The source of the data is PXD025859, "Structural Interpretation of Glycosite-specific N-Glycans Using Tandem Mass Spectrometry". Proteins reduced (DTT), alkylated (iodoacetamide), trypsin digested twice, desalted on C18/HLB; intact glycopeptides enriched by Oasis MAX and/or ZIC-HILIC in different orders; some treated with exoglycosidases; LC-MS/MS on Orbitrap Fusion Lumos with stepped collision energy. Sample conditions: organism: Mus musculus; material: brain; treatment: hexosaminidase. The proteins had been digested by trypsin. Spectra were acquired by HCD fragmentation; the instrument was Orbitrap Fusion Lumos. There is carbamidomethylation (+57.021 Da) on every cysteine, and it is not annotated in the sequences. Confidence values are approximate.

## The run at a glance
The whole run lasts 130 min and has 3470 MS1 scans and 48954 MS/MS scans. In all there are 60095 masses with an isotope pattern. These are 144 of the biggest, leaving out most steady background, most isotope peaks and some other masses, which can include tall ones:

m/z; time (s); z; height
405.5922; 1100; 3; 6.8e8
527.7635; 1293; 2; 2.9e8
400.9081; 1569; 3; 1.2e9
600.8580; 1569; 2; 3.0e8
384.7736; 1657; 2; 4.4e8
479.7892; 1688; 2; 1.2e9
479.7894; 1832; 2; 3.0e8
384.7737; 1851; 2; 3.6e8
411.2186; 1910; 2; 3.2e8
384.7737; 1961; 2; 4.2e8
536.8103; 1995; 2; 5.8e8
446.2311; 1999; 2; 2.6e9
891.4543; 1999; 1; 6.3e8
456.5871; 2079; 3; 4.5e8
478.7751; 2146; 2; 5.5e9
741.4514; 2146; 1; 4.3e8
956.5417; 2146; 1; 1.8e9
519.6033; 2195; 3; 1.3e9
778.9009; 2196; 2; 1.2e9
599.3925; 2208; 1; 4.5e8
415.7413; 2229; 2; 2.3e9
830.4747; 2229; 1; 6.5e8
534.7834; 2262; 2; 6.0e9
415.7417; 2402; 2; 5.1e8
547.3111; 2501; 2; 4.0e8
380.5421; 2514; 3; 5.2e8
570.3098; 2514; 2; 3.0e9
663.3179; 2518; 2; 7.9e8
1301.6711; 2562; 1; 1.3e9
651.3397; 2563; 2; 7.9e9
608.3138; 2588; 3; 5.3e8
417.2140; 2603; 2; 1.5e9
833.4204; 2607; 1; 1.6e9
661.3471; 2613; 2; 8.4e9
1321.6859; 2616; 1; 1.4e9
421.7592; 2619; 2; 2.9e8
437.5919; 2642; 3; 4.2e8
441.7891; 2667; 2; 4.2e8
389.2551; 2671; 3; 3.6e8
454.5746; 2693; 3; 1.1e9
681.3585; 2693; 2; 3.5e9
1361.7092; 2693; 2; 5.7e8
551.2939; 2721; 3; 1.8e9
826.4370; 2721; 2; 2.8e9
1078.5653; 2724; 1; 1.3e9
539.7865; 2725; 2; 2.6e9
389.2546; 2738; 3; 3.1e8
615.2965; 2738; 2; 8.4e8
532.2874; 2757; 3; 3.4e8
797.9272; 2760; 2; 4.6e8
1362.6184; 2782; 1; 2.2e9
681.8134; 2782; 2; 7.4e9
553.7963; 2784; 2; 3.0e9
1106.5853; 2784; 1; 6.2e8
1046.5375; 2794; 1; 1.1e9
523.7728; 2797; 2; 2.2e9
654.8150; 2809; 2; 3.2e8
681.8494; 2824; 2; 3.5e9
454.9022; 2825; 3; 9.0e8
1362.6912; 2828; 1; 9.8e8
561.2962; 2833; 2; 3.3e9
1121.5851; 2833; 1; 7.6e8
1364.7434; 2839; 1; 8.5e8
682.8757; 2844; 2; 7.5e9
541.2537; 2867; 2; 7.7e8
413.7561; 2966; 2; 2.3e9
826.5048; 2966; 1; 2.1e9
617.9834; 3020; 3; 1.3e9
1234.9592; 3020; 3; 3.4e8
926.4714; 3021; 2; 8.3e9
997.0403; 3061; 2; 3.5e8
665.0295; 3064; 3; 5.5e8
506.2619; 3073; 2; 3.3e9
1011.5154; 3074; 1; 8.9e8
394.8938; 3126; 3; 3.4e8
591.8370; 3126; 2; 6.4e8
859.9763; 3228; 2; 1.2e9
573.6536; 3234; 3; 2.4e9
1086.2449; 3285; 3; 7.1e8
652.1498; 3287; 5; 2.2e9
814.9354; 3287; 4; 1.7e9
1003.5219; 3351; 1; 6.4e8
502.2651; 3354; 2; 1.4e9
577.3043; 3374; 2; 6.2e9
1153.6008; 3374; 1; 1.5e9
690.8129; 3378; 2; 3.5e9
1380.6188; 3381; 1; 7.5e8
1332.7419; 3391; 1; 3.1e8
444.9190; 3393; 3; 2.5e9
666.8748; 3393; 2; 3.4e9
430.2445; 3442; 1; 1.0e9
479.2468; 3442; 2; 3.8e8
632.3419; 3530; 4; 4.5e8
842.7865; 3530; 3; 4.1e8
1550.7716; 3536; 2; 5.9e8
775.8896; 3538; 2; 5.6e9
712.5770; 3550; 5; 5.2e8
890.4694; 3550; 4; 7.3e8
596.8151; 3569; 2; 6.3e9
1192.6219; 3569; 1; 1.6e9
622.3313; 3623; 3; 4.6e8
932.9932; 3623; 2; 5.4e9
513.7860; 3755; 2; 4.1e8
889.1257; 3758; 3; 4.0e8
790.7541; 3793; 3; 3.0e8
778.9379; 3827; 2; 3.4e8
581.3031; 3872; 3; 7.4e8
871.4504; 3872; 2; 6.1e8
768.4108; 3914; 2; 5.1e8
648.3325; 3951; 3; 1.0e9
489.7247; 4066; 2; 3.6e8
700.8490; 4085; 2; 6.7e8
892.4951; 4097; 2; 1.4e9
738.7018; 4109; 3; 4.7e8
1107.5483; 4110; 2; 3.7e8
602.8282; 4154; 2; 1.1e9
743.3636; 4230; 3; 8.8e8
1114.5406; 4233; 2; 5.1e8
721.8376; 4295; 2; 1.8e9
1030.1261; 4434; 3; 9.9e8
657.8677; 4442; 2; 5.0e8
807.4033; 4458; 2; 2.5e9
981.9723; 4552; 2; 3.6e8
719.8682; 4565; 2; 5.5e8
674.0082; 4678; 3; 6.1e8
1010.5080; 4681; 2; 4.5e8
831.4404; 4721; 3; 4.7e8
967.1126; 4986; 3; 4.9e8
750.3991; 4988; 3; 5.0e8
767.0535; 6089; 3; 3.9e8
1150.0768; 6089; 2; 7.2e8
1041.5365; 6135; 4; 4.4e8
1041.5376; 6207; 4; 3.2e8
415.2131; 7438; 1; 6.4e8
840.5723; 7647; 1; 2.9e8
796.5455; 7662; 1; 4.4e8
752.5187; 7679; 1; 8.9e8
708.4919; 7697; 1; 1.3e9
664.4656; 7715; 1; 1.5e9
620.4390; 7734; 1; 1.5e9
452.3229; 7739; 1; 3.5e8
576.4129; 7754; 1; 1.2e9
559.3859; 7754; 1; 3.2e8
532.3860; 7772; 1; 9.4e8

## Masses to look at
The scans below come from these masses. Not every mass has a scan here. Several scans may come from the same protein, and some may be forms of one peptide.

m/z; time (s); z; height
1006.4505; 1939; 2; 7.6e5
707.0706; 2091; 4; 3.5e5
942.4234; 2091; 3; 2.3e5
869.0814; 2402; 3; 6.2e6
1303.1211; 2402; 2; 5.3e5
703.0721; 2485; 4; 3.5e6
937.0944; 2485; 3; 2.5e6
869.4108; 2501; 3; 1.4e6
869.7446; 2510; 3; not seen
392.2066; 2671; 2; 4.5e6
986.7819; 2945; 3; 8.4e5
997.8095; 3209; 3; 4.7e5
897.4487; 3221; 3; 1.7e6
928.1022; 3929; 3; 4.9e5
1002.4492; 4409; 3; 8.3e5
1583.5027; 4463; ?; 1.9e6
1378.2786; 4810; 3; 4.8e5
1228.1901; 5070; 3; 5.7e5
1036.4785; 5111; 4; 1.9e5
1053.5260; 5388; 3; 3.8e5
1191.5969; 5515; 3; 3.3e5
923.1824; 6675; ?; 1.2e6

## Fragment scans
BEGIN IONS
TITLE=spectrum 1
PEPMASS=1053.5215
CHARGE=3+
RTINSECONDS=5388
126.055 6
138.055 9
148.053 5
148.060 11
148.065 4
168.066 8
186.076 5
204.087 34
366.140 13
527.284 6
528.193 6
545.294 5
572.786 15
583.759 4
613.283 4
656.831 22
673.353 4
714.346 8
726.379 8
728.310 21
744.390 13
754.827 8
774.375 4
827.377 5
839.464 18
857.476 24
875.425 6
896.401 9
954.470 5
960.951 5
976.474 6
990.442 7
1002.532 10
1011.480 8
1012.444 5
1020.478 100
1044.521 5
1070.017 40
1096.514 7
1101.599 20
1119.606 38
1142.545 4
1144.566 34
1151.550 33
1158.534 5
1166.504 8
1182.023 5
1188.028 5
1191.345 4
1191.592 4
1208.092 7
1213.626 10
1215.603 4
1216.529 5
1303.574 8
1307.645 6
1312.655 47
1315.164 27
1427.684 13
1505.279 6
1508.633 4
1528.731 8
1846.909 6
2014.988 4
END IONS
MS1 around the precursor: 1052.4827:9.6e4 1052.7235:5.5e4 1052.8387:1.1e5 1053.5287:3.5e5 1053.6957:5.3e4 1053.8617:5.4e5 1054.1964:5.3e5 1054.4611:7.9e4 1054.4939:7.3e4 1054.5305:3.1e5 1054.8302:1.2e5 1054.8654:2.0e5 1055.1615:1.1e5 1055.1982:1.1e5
Explained peaks:
1020.478	y10
1144.566	b11
572.786	b11^2+
1215.603	b12 +A
1312.655	b13 +P
656.831	b13^2+
1070.017	b22^2+
1096.514	y23-17^2+
Peptide call: RAPANTTHTPPAPGGALPSLACSSGGGWLSNR
Reliability: tentative, 60%
Other candidates: something else (tentative, 40%)

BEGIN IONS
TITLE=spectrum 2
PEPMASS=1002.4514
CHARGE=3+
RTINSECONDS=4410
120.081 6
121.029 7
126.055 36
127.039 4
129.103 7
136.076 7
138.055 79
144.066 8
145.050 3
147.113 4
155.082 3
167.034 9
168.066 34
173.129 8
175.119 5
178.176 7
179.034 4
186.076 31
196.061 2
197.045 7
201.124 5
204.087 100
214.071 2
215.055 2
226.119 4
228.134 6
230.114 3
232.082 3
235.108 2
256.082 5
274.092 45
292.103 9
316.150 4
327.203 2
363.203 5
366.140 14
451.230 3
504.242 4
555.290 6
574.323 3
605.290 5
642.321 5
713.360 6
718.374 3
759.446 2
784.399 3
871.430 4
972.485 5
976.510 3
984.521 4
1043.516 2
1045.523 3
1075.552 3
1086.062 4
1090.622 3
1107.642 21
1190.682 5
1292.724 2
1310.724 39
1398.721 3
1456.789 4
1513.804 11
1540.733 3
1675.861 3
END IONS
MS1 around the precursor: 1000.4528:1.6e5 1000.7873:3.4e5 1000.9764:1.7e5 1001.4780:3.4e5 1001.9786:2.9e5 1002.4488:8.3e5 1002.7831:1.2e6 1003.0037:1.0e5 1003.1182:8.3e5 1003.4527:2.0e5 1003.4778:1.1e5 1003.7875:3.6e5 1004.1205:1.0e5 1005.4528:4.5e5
Explained peaks: no ion series assigned
Peptide call: unknown

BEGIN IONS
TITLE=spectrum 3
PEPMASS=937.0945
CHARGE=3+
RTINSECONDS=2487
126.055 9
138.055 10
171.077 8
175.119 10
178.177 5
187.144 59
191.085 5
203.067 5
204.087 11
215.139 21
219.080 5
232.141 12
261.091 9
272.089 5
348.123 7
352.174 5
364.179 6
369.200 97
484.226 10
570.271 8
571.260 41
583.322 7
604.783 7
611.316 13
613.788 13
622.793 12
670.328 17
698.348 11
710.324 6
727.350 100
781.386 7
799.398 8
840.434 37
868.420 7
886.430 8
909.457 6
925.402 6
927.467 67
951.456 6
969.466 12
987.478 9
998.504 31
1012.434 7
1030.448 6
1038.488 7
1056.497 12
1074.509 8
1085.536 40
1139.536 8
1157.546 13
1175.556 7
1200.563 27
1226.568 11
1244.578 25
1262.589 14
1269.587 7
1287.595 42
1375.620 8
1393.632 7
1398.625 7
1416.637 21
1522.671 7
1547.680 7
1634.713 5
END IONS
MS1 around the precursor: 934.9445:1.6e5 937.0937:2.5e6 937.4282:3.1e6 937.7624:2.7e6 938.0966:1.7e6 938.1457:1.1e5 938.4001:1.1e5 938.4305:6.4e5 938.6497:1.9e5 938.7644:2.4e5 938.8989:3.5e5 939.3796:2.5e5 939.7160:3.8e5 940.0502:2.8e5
Explained peaks:
175.119	y1 +R
232.141	y2 +G
369.200	y3 +H
484.226	y4 +D
571.260	y5 +S
670.328	y6 +V
727.350	y7 +G
364.179	y7^2+
840.434	y8 +L
927.467	y9 +S
998.504	y10 +A
1085.536	y11 +S
1200.563	y12 +D
1287.595	y13 +S
1416.637	y14 +E
1547.680	y15 +M
1634.713	y16 +S
215.139	b2 +TI
611.316	b6
698.348	b7 +S
799.398	b8 +T
886.430	b9 +S
987.478	b10 +T
1074.509	b11 +S
1175.556	b12 +T
1262.589	b13 +S
1393.632	b14 +M
1522.671	b15 +E
352.174	y3-17
710.324	y7-17
909.457	y9-18
1269.587	y13-18
1398.625	y14-18
781.386	b8-18
868.420	b9-18
969.466	b10-18
1056.497	b11-18
1157.546	b12-18
1244.578	b13-18
622.793	b13-18^2+
1375.620	b14-18
187.144	a2
583.322	a6
191.085	internal-SM-28
203.067	internal-SD
219.080	internal-SM
261.091	internal-ME
348.123	internal-SME
Peptide call: TITSAHSTSTSTSMESDSASLGVSDHGR
Reliability: confident, 99%
Other candidates: n/a

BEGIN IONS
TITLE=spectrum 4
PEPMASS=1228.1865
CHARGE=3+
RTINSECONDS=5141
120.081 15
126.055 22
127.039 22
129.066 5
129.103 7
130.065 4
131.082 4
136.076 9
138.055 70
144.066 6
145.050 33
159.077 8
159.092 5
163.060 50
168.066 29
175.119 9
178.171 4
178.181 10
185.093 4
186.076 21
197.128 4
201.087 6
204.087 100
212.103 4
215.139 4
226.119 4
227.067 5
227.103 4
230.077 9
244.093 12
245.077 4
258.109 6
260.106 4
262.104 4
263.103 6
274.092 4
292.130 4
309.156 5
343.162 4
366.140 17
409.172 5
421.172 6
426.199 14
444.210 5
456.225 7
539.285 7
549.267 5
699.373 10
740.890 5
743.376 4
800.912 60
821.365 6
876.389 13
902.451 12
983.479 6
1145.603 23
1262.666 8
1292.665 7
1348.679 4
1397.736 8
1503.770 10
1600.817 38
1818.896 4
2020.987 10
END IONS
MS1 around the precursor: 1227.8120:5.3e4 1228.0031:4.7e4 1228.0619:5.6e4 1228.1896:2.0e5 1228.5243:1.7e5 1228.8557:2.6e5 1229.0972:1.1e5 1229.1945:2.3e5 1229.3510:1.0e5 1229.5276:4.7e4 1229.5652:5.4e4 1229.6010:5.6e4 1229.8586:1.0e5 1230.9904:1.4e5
Explained peaks: no ion series assigned
Peptide call: no reliable match

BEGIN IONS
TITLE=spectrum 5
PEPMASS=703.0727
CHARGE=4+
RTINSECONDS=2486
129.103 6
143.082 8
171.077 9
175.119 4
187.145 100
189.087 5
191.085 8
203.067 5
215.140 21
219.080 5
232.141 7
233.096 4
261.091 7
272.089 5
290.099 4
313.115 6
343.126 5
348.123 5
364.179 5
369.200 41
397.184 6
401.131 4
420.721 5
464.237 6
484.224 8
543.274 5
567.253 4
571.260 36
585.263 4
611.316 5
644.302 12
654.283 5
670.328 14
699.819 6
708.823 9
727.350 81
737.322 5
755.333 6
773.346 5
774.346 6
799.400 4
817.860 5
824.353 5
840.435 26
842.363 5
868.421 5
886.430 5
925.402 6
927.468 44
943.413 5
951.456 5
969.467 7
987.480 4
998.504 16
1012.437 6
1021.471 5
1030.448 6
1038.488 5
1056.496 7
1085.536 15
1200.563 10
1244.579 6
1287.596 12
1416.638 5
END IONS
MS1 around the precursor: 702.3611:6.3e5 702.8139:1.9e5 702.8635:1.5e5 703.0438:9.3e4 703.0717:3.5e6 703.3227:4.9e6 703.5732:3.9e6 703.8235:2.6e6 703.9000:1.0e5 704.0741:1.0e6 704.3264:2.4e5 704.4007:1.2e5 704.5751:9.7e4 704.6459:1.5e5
Same neutral mass as scan 3, at another charge and at about the same time. Recurring here: scan 3's y7^2+, y8, y9, y10, y11, y12, y13 and y14.
Explained peaks:
175.119	y1 +R
232.141	y2 +G
369.200	y3 +H
484.224	y4 +D
571.260	y5 +S
670.328	y6 +V
727.350	y7 +G
364.179	y7^2+
840.435	y8 +L
420.721	y8^2+
927.468	y9 +S
464.237	y9^2+
998.504	y10 +A
1085.536	y11 +S
543.274	y11^2+
1200.563	y12 +D
1287.596	y13 +S
644.302	y13^2+
1416.638	y14 +E
708.823	y14^2+
774.346	y15^2+ +M
817.860	y16^2+ +S
215.140	b2 +TI
611.316	b6
799.400	b8 +ST
886.430	b9 +S
987.480	b10 +T
699.819	y14-18^2+
868.421	b9-18
969.467	b10-18
1056.496	b11-18
1244.579	b13-18
187.145	a2
171.077	internal-TS-18
189.087	internal-TS
191.085	internal-SM-28
203.067	internal-SD
219.080	internal-SM
233.096	internal-ME-28
261.091	internal-ME
272.089	internal-SDS-18
290.099	internal-SDS
348.123	internal-SME
397.184	internal-TSAH
Peptide call: TITSAHSTSTSTSMESDSASLGVSDHGR
Reliability: confident, 99%
Other candidates: n/a

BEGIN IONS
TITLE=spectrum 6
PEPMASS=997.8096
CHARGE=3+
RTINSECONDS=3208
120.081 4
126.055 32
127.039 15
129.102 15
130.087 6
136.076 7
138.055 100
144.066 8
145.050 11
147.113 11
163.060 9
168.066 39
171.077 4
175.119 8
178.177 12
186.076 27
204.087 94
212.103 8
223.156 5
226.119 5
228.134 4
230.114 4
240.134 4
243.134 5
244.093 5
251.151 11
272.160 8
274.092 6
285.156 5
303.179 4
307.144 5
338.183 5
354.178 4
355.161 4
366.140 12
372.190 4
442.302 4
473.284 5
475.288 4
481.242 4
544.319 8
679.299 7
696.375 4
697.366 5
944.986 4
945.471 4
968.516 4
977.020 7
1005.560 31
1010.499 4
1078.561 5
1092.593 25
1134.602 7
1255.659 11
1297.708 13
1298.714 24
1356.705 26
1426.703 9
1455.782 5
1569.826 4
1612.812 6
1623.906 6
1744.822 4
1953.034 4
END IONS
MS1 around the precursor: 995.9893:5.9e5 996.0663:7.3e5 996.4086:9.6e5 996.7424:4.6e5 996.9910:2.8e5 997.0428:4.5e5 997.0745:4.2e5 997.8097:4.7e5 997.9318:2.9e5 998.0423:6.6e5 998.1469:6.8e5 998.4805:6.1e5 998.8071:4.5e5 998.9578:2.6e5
Explained peaks:
175.119	y1 +R
303.179	y2 +Q
473.284	y4 +GI
544.319	y5 +A
1005.560	y10
1092.593	y11 +S
1255.659	y12 +Y
1356.705	y13 +T
1455.782	y14 +V
1569.826	y15 +N
228.134	b2 +LN
285.156	b3 +G
481.242	b5-17
138.055	ox HexNAc fragment
144.066	ox HexNAc fragment
168.066	ox HexNAc-2H2O
186.076	ox HexNAc-H2O
204.087	ox HexNAc
366.140	ox HexHexNAc
977.020	Y0^2+
1078.561	Y1^2+
1953.034	Y0
212.103	internal-PGG
223.156	internal-HI-28
251.151	internal-HI
136.076	immonium Y
Peptide call: LNGVNVTYSPGGHIAGIQR with an N-glycan of about 1038 Da, composition not settled
Reliability: fairly confident, 90%
Other candidates: n/a

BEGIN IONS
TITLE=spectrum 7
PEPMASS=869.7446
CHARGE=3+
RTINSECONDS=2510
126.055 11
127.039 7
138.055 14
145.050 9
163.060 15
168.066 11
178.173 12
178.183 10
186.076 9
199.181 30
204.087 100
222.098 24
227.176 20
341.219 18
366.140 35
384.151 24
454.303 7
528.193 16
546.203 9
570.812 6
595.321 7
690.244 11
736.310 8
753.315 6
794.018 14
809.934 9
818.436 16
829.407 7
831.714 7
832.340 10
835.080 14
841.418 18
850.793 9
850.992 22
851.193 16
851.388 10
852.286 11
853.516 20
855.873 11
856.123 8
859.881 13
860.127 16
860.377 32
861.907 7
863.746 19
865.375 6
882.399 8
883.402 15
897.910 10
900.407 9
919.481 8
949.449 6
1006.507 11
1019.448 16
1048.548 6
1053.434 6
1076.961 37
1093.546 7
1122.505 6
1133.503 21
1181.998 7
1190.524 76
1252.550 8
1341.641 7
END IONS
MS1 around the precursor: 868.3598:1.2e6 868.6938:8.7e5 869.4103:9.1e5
Explained peaks:
897.910	y16^2+
1019.448	y18^2+ +NE
1076.961	y19^2+ +D
1133.503	y20^2+ +L
1190.524	y21^2+ +N
794.018	y21^3+
831.714	y22^3+ +I
227.176	b2 +II
341.219	b3 +N
454.303	b4 +L
199.181	a2
Peptide call: IINLDNESQTTSSSN(deam)NEKPEQEK selected as M+1
Reliability: tentative, 60%
Other candidates: something else (tentative, 40%)

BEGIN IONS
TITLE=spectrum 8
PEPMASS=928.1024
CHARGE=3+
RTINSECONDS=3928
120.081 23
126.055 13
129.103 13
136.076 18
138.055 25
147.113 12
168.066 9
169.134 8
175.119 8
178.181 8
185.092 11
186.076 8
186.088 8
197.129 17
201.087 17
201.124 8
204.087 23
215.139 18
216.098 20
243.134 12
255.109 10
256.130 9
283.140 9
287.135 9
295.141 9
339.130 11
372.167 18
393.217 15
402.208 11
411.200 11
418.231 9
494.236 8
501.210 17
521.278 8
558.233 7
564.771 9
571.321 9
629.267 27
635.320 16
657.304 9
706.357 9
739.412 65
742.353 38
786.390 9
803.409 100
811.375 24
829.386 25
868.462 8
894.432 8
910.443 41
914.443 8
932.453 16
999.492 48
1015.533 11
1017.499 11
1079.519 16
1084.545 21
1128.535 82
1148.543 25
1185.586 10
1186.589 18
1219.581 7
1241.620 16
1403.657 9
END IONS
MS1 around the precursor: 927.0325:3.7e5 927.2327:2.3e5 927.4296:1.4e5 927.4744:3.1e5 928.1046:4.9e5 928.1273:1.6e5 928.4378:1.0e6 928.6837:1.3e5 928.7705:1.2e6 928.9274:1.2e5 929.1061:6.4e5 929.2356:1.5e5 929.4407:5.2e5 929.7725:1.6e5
Explained peaks:
147.113	y1 +K
393.217	y3 +M(ox)V
521.278	y4 +Q
635.320	y5 +N
706.357	y6 +A
803.409	y7 +P
402.208	y7^2+
932.453	y8 +E
1079.519	y9 +F
372.167	b3 +AYH
501.210	b4 +E
629.267	b5 +Q
742.353	b6 +L
829.386	b7 +S
999.492	b9 +VA
1128.535	b10 +E
564.771	b10^2+
1241.620	b11 +I
129.103	y1-18
571.321	y5-64
739.412	y7-64
786.390	y7-17
914.443	y8-18
811.375	b7-18
910.443	b8-18
186.088	internal-AN
197.129	internal-IT-18
201.087	internal-AE
201.124	internal-LS
215.139	internal-IT
216.098	internal-TN
243.134	internal-EI
283.140	internal-PAN
411.200	internal-PANQ
558.233	internal-YHEQ
657.304	internal-PANQM(ox)V
120.081	immonium F
136.076	immonium Y
Peptide call: AYHEQLSVAEITNSCFEPANQM(ox)VK
Reliability: confident, 99%
Other candidates: n/a

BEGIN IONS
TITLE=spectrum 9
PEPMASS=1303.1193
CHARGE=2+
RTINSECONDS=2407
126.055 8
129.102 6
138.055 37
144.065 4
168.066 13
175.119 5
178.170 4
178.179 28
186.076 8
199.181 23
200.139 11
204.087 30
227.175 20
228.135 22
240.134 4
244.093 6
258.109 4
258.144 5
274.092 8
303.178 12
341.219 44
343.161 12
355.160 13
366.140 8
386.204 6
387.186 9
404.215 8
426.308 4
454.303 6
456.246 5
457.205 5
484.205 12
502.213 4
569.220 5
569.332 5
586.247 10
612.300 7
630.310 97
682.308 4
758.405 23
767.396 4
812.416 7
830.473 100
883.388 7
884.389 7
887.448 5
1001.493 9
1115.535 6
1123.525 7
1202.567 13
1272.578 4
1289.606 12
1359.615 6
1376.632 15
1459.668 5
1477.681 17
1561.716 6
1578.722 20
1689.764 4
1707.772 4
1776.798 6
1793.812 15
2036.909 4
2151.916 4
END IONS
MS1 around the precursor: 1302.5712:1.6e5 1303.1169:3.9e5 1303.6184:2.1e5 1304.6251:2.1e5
Explained peaks:
404.215	y3 +QEK
630.310	y5 +PE
758.405	y6 +K
887.448	y7 +E
1001.493	y8 +N
1115.535	y9 +N
1202.567	y10 +S
1289.606	y11 +S
1376.632	y12 +S
1477.681	y13 +T
1578.722	y14 +T
1793.812	y16 +SQ
2036.909	y18 +NE
2151.916	y19 +D
227.175	b2 +II
341.219	b3 +N
454.303	b4 +L
569.332	b5 +D
812.416	b7 +NE
129.102	y1-18
258.144	y2-18
386.204	y3-18
387.186	y3-17
612.300	y5-18
1272.578	y11-17
1359.615	y12-17
1459.668	y13-18
1689.764	y15-17
1776.798	y16-17
199.181	a2
426.308	a4
200.139	internal-IN-28
228.135	internal-IN
244.093	internal-NE
258.109	internal-EQ
343.161	internal-NLD
355.160	internal-PEQ
456.246	internal-INLD
457.205	internal-NLDN
484.205	internal-PEQE
Peptide call: IINLDNESQTTSSSNNEKPEQEK
Reliability: confident, 99%
Other candidates: n/a

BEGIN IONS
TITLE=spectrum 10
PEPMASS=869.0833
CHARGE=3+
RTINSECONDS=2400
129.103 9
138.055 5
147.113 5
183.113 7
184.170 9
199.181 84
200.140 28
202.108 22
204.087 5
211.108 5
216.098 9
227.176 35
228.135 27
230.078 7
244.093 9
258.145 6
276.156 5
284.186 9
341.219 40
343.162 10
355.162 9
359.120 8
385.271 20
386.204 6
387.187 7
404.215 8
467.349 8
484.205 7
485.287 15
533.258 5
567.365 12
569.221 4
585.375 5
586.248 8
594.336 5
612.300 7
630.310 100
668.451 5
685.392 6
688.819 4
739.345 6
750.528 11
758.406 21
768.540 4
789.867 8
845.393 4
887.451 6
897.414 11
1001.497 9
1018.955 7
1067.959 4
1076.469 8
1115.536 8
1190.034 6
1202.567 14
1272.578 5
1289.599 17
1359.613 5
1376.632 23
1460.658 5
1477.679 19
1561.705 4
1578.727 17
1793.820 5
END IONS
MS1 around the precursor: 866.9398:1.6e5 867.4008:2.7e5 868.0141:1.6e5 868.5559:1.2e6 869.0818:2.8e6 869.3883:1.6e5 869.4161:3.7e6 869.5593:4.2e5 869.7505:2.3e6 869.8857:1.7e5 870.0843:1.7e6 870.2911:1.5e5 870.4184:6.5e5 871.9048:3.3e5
Same neutral mass as scan 9, in a different charge state and at about the same time. The peaks in common include scan 9's y8, y9, y10, y11, y12, y13, y14 and y16.
Explained peaks:
147.113	y1 +K
276.156	y2 +E
404.215	y3 +Q
533.258	y4 +E
630.310	y5 +P
758.406	y6 +K
887.451	y7 +E
1001.497	y8 +N
1115.536	y9 +N
1202.567	y10 +S
1289.599	y11 +S
1376.632	y12 +S
688.819	y12^2+
1477.679	y13 +T
739.345	y13^2+
1578.727	y14 +T
789.867	y14^2+
1793.820	y16 +SQ
897.414	y16^2+
1018.955	y18^2+ +NE
1076.469	y19^2+ +D
1190.034	y21^2+ +NL
227.176	b2 +II
341.219	b3 +N
129.103	y1-18
258.145	y2-18
386.204	y3-18
387.187	y3-17
612.300	y5-18
1272.578	y11-17
1359.613	y12-17
1460.658	y13-17
1561.705	y14-17
1067.959	y19-17^2+
199.181	a2
200.140	internal-IN-28
216.098	internal-SQ
228.135	internal-IN
230.078	internal-DN
244.093	internal-NE
343.162	internal-NLD
355.162	internal-PEQ
359.120	internal-DNE
484.205	internal-PEQE
Peptide call: IINLDNESQTTSSSNNEKPEQEK
Reliability: confident, 99%
Other candidates: n/a

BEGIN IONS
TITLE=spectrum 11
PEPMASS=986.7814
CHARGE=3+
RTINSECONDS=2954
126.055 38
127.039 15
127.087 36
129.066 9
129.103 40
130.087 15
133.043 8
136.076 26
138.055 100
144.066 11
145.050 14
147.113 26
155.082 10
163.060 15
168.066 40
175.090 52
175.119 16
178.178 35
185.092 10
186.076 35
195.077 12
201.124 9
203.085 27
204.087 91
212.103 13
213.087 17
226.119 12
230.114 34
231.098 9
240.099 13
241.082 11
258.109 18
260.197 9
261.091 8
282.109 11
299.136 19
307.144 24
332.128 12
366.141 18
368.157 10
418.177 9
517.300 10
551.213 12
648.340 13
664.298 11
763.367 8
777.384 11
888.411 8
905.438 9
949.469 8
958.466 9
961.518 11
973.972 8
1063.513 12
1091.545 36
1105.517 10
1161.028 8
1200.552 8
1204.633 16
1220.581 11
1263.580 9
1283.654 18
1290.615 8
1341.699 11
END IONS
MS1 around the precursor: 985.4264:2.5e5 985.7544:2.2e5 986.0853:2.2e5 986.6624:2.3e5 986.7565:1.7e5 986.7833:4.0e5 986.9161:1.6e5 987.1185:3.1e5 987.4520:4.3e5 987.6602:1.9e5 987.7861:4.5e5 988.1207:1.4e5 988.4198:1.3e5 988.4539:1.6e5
Explained peaks:
147.113	y1 +K
260.197	y2 +L
517.300	y4 +QE
648.340	y5 +M
777.384	y6 +E
905.438	y7 +Q
1091.545	y9 +SV
1204.633	y10 +I
1341.699	y11 +H
1105.517	y19^2+
1263.580	y22^2+ +STQ
203.085	b2 +AM
332.128	b3 +E
129.103	y1-18
130.087	y1-17
888.411	y7-17
1161.028	y20-17^2+
175.090	a2
Peptide call: AMETSTQSSGDHQEQHISVQEMQELK
Reliability: confident, 99%
Other candidates: n/a

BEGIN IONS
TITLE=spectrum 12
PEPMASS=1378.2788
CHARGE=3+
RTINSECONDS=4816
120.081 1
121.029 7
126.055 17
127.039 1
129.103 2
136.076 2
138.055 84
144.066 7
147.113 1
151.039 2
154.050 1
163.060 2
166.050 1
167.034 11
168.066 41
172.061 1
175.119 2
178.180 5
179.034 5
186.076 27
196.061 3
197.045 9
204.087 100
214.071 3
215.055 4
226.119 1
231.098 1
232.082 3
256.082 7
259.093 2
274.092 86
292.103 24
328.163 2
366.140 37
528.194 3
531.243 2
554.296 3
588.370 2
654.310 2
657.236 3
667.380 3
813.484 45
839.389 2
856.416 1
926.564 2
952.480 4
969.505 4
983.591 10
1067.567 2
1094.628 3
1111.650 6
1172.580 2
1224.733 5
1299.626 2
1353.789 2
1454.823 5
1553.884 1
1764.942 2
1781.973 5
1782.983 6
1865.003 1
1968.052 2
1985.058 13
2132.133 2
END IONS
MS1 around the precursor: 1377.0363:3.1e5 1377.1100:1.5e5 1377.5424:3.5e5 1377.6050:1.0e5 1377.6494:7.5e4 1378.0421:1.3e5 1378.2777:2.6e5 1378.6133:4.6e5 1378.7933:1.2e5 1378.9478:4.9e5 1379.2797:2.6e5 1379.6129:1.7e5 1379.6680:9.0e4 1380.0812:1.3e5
Explained peaks:
147.113	y1 +K
588.370	y6
813.484	y9 +PGA
926.564	y10 +I
983.591	y11 +G
1111.650	y12 +Q
1224.733	y13 +I
1454.823	y15 +TE
1553.884	y16 +V
328.163	b3 +NNV
856.416	b8
969.505	b9 +I
129.103	y1-18
1094.628	y12-17
654.310	b6-17
839.389	b8-17
952.480	b9-17
138.055	ox HexNAc fragment
144.066	ox HexNAc fragment
168.066	ox HexNAc-2H2O
186.076	ox HexNAc-H2O
204.087	ox HexNAc
366.140	ox HexHexNAc
528.194	ox Hex2HexNAc
1781.973	Y0
1985.058	Y1
226.119	internal-PGA
231.098	internal-TE
1782.983	Y0 M+1
Peptide call: NNVTEIQGIPGAASGLIK with an N-glycan of about 2351 Da, composition not settled
Reliability: fairly confident, 90%
Other candidates: n/a

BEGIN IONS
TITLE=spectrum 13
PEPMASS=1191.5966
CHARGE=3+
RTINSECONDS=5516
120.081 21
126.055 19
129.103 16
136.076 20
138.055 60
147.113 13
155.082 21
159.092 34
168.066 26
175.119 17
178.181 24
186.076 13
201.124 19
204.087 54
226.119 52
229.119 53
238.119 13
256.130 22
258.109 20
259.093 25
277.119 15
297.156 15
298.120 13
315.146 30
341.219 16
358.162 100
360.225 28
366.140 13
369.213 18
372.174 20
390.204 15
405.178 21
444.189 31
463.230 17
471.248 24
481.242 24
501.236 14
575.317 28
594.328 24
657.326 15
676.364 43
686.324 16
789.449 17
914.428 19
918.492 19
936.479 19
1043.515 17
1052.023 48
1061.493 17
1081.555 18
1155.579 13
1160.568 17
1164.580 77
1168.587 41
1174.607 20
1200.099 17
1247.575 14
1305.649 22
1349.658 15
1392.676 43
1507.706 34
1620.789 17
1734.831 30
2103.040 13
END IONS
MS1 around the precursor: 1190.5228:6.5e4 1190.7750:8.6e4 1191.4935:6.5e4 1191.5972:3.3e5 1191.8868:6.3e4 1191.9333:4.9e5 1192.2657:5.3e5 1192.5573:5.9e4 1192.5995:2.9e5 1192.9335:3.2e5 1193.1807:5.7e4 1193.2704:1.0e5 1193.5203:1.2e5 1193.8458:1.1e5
Explained peaks:
147.113	y1 +K
360.225	y3 +NV
575.317	y5 +SQ
676.364	y6 +T
789.449	y7 +I
918.492	y8 +E
1081.555	y9 +Y
1168.587	y10 +S
1305.649	y11 +H
1392.676	y12 +S
1507.706	y13 +D
1620.789	y14 +L
1734.831	y15 +N
2103.040	y19
1052.023	y19^2+
1164.580	y22^2+ +PGA
1200.099	y23^2+ +A
229.119	b2 +VE
358.162	b3 +E
471.248	b4 +I
657.326	b5 +W
914.428	b7 +QE
1061.493	b8 +F
129.103	y1-18
1043.515	y19-17^2+
1155.579	y22-18^2+
201.124	a2
155.082	internal-PG
226.119	internal-APG
238.119	internal-APS-18
256.130	internal-APS
258.109	internal-QE
259.093	internal-EE
277.119	internal-EF
297.156	internal-APGA
315.146	internal-WQ
341.219	internal-INL
369.213	internal-PSAI
372.174	internal-EEI
390.204	internal-EFL
405.178	internal-QEF
444.189	internal-WQE
481.242	internal-PGAPSA
120.081	immonium F
136.076	immonium Y
159.092	immonium W
Peptide call: VEEIWQEFLAPGAPSAINLDSHSYEITSQNVK
Reliability: confident, 99%
Other candidates: n/a

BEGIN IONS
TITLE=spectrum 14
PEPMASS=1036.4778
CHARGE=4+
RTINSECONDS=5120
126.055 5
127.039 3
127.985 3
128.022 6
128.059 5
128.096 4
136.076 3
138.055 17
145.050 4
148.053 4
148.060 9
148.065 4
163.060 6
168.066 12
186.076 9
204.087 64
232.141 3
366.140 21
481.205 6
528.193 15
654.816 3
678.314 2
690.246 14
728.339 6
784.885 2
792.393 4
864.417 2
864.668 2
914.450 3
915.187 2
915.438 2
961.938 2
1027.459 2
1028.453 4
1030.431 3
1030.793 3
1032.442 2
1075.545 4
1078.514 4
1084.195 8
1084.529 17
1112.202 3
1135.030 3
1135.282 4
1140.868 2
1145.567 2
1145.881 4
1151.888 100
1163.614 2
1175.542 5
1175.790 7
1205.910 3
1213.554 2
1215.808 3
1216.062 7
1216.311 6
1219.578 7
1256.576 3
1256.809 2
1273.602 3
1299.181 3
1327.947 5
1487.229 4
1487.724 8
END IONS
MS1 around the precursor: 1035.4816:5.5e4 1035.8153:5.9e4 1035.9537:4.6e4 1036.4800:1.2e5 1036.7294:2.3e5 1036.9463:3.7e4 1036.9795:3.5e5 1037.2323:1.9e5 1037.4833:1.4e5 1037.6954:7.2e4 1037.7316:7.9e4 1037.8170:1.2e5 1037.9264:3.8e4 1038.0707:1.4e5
Explained peaks:
232.141	y2 +GR
914.450	y8
481.205	b4
792.393	b7 +PTL
1145.567	b11
654.816	b12^2+ +Y
728.339	b13^2+ +F
784.885	b14^2+ +L
1078.514	b19-18^2+
138.055	ox HexNAc fragment
168.066	ox HexNAc-2H2O
186.076	ox HexNAc-H2O
204.087	ox HexNAc
366.140	ox HexHexNAc
528.193	ox Hex2HexNAc
1084.195	Y0^3+
1151.888	Y1^3+
1219.578	Y2^3+
1273.602	Y3^3+
136.076	immonium Y
1084.529	Y0^3+ M+1
Peptide call: DDLHPTLPAGQYFLN(HexNAc2Hex3)ITYNYPVHSFDGR
Reliability: fairly confident, 90%
Other candidates: n/a

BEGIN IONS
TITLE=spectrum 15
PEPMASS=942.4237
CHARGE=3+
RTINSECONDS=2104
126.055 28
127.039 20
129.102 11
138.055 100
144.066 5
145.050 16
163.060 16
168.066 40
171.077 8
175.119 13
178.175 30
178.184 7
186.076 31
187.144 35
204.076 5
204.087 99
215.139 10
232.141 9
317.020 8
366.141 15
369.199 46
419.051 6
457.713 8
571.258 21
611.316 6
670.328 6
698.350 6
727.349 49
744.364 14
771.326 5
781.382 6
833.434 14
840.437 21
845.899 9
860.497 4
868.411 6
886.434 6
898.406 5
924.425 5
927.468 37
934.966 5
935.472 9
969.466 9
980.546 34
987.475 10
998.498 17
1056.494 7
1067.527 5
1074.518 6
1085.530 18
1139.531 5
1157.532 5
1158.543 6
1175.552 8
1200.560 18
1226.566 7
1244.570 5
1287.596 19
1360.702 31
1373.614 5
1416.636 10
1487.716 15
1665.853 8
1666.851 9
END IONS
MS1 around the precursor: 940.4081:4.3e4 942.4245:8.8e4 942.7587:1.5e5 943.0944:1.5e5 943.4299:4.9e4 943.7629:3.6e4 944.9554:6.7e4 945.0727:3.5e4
Relative to scan 5, this peptide measures about 15.99 Da heavier. Recurring here: that scan's y7, y8, y9, y10, y11, y12, y13 and y14.
Explained peaks:
175.119	y1 +R
232.141	y2 +G
369.199	y3 +H
571.258	y5 +SD
670.328	y6 +V
727.349	y7 +G
840.437	y8 +L
927.468	y9 +S
998.498	y10 +A
1085.530	y11 +S
1200.560	y12 +D
1287.596	y13 +S
1416.636	y14 +E
215.139	b2 +TI
611.316	b6
698.350	b7 +S
886.434	b9 +TS
987.475	b10 +T
1074.518	b11 +S
1175.552	b12 +T
1067.527	y11-18
781.382	b8-18
868.411	b9-18
969.466	b10-18
1056.494	b11-18
1244.570	b13-18
187.144	a2
Peptide call: TITSAHSTSTSTSM(ox)ESDSASLGVSDHGR
Reliability: confident, 99%
Other candidates: n/a

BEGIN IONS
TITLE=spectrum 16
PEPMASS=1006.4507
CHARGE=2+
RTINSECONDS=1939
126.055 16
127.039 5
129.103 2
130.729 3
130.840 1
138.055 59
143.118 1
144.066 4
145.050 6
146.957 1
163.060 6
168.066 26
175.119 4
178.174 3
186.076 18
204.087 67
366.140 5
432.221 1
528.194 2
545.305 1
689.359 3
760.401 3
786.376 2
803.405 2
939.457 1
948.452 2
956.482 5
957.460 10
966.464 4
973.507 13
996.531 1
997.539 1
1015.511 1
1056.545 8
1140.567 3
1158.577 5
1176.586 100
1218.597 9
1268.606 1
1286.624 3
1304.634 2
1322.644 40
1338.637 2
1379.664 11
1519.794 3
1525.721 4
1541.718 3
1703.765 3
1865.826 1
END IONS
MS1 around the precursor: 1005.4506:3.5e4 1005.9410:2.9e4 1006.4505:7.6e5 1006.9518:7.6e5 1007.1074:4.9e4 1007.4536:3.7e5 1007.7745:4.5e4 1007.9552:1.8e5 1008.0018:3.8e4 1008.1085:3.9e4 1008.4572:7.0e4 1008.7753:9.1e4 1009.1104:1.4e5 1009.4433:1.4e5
Explained peaks:
175.119	y1 +R
432.221	y3 +QE
545.305	y4 +L
689.359	y6 +GS
803.405	y7 +N
786.376	y7-17
143.118	a2
138.055	ox HexNAc fragment
144.066	ox HexNAc fragment
168.066	ox HexNAc-2H2O
186.076	ox HexNAc-H2O
204.087	ox HexNAc
366.140	ox HexHexNAc
528.194	ox Hex2HexNAc
973.507	Y0
1176.586	Y1
1322.644	Y1+Fuc
1379.664	Y2
1525.721	Y2+Fuc
1541.718	Y3
1703.765	Y4
1865.826	Y5
Peptide call: GLN(HexNAc2Hex3Fuc1)GSLQER
Reliability: fairly confident, 90%
Other candidates: n/a

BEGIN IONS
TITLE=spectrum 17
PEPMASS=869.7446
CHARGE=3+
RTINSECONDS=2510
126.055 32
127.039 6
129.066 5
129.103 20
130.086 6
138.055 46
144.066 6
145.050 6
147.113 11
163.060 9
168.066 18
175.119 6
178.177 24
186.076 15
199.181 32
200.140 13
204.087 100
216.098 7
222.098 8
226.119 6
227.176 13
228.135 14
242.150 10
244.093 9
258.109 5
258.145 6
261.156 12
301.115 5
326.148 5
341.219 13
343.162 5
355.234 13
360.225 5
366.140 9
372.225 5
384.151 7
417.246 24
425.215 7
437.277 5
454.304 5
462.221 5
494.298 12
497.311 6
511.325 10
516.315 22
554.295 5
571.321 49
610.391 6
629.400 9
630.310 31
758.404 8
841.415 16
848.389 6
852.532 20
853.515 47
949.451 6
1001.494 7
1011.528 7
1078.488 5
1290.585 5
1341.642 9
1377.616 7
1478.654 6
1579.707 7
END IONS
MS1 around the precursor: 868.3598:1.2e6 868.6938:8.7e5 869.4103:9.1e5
Explained peaks:
147.113	y1 +K
630.310	y5
758.404	y6 +K
1001.494	y8 +NE
1290.585	y11 +SSN(deam)
1377.616	y12 +S
1478.654	y13 +T
1579.707	y14 +T
227.176	b2 +II
341.219	b3 +N
454.304	b4 +L
129.103	y1-18
130.086	y1-17
258.145	y2-18
437.277	b4-17
199.181	a2
Peptide call: IINLDNESQTTSSSN(deam)NEKPEQEK selected as M+1
Reliability: fairly confident, 85%
Other candidates: something else (doubtful, 15%)

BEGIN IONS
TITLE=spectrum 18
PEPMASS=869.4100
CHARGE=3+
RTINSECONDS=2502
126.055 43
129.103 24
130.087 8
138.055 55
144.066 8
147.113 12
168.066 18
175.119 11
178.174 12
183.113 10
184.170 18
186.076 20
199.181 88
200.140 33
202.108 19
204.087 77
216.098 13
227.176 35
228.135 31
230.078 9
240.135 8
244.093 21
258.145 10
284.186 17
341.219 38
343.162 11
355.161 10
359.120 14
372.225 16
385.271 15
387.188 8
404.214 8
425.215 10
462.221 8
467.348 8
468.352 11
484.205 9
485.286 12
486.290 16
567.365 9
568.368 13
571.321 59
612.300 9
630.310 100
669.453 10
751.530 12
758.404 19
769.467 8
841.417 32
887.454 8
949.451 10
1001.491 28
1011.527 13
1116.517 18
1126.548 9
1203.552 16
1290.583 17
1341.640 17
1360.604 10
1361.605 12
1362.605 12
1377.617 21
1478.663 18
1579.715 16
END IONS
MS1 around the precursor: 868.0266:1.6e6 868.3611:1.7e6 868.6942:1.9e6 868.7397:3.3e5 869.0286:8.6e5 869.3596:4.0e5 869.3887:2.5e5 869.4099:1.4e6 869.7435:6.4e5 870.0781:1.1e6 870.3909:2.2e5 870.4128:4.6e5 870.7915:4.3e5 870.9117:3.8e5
Against scan 10, the neutral mass is about 0.98 Da heavier. The peaks in common include that scan's b2, b3, y1, y3, y5, y6, y7 and y8. Moved by the same mass: scan 10's y9 to 1116.517, y10 to 1203.552, y11 to 1290.583, y12 to 1377.617, y13 to 1478.663.
Explained peaks:
147.113	y1 +K
404.214	y3 +QE
630.310	y5 +PE
758.404	y6 +K
887.454	y7 +E
1001.491	y8 +N
1116.517	y9 +N(deam)
1203.552	y10 +S
1290.583	y11 +S
1377.617	y12 +S
1478.663	y13 +T
1579.715	y14 +T
227.176	b2 +II
341.219	b3 +N
129.103	y1-18
130.087	y1-17
258.145	y2-18
387.188	y3-17
612.300	y5-18
199.181	a2
343.162	internal-NLD
355.161	internal-PEQ
359.120	internal-DNE
484.205	internal-PEQE
Peptide call: IINLDNESQTTSSSN(deam)NEKPEQEK
Reliability: fairly confident, 95%
Other candidates: n/a

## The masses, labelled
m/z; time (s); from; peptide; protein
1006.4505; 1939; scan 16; GLN(HexNAc2Hex3Fuc1)GSLQER; Grid1
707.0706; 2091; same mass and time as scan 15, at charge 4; TITSAHSTSTSTSM(ox)ESDSASLGVSDHGR; Arfgef3
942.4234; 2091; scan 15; TITSAHSTSTSTSM(ox)ESDSASLGVSDHGR; Arfgef3
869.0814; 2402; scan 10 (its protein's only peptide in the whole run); IINLDNESQTTSSSNNEKPEQEK; Wdr48 (rests on one peptide)
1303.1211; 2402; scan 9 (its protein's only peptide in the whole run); IINLDNESQTTSSSNNEKPEQEK; Wdr48 (rests on one peptide)
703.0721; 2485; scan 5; TITSAHSTSTSTSMESDSASLGVSDHGR; Arfgef3
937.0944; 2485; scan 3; TITSAHSTSTSTSMESDSASLGVSDHGR; Arfgef3
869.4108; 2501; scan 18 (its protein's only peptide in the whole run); IINLDNESQTTSSSN(deam)NEKPEQEK; Wdr48 (rests on one peptide)
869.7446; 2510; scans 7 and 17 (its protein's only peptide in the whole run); IINLDNESQTTSSSN(deam)NEKPEQEK selected as M+1; Wdr48 (rests on one peptide)
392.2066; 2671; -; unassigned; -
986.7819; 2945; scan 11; AMETSTQSSGDHQEQHISVQEMQELK; Tpr
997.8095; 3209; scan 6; LNGVNVTYSPGGHIAGIQR with an N-glycan of about 1038 Da, composition not settled; Tenm4
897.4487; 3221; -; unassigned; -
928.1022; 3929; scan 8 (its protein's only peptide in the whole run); AYHEQLSVAEITNSCFEPANQM(ox)VK; Tubulin alpha-5 chain (P09644) (rests on one peptide)
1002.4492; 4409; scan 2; unassigned; -
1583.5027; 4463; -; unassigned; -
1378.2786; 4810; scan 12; NNVTEIQGIPGAASGLIK carrying about 2351 Da of N-glycan of unsettled composition; Slc12a5
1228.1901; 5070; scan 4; unassigned; -
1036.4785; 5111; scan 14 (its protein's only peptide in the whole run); DDLHPTLPAGQYFLN(HexNAc2Hex3)ITYNYPVHSFDGR; Tmem30a (rests on one peptide)
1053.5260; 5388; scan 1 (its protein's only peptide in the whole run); RAPANTTHTPPAPGGALPSLACSSGGGWLSNR (uncertain); Egg-white cystatin (A0A8V0Z816), if the peptide is right (rests on one peptide)
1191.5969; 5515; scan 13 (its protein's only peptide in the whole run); VEEIWQEFLAPGAPSAINLDSHSYEITSQNVK; Rgs6 (rests on one peptide)
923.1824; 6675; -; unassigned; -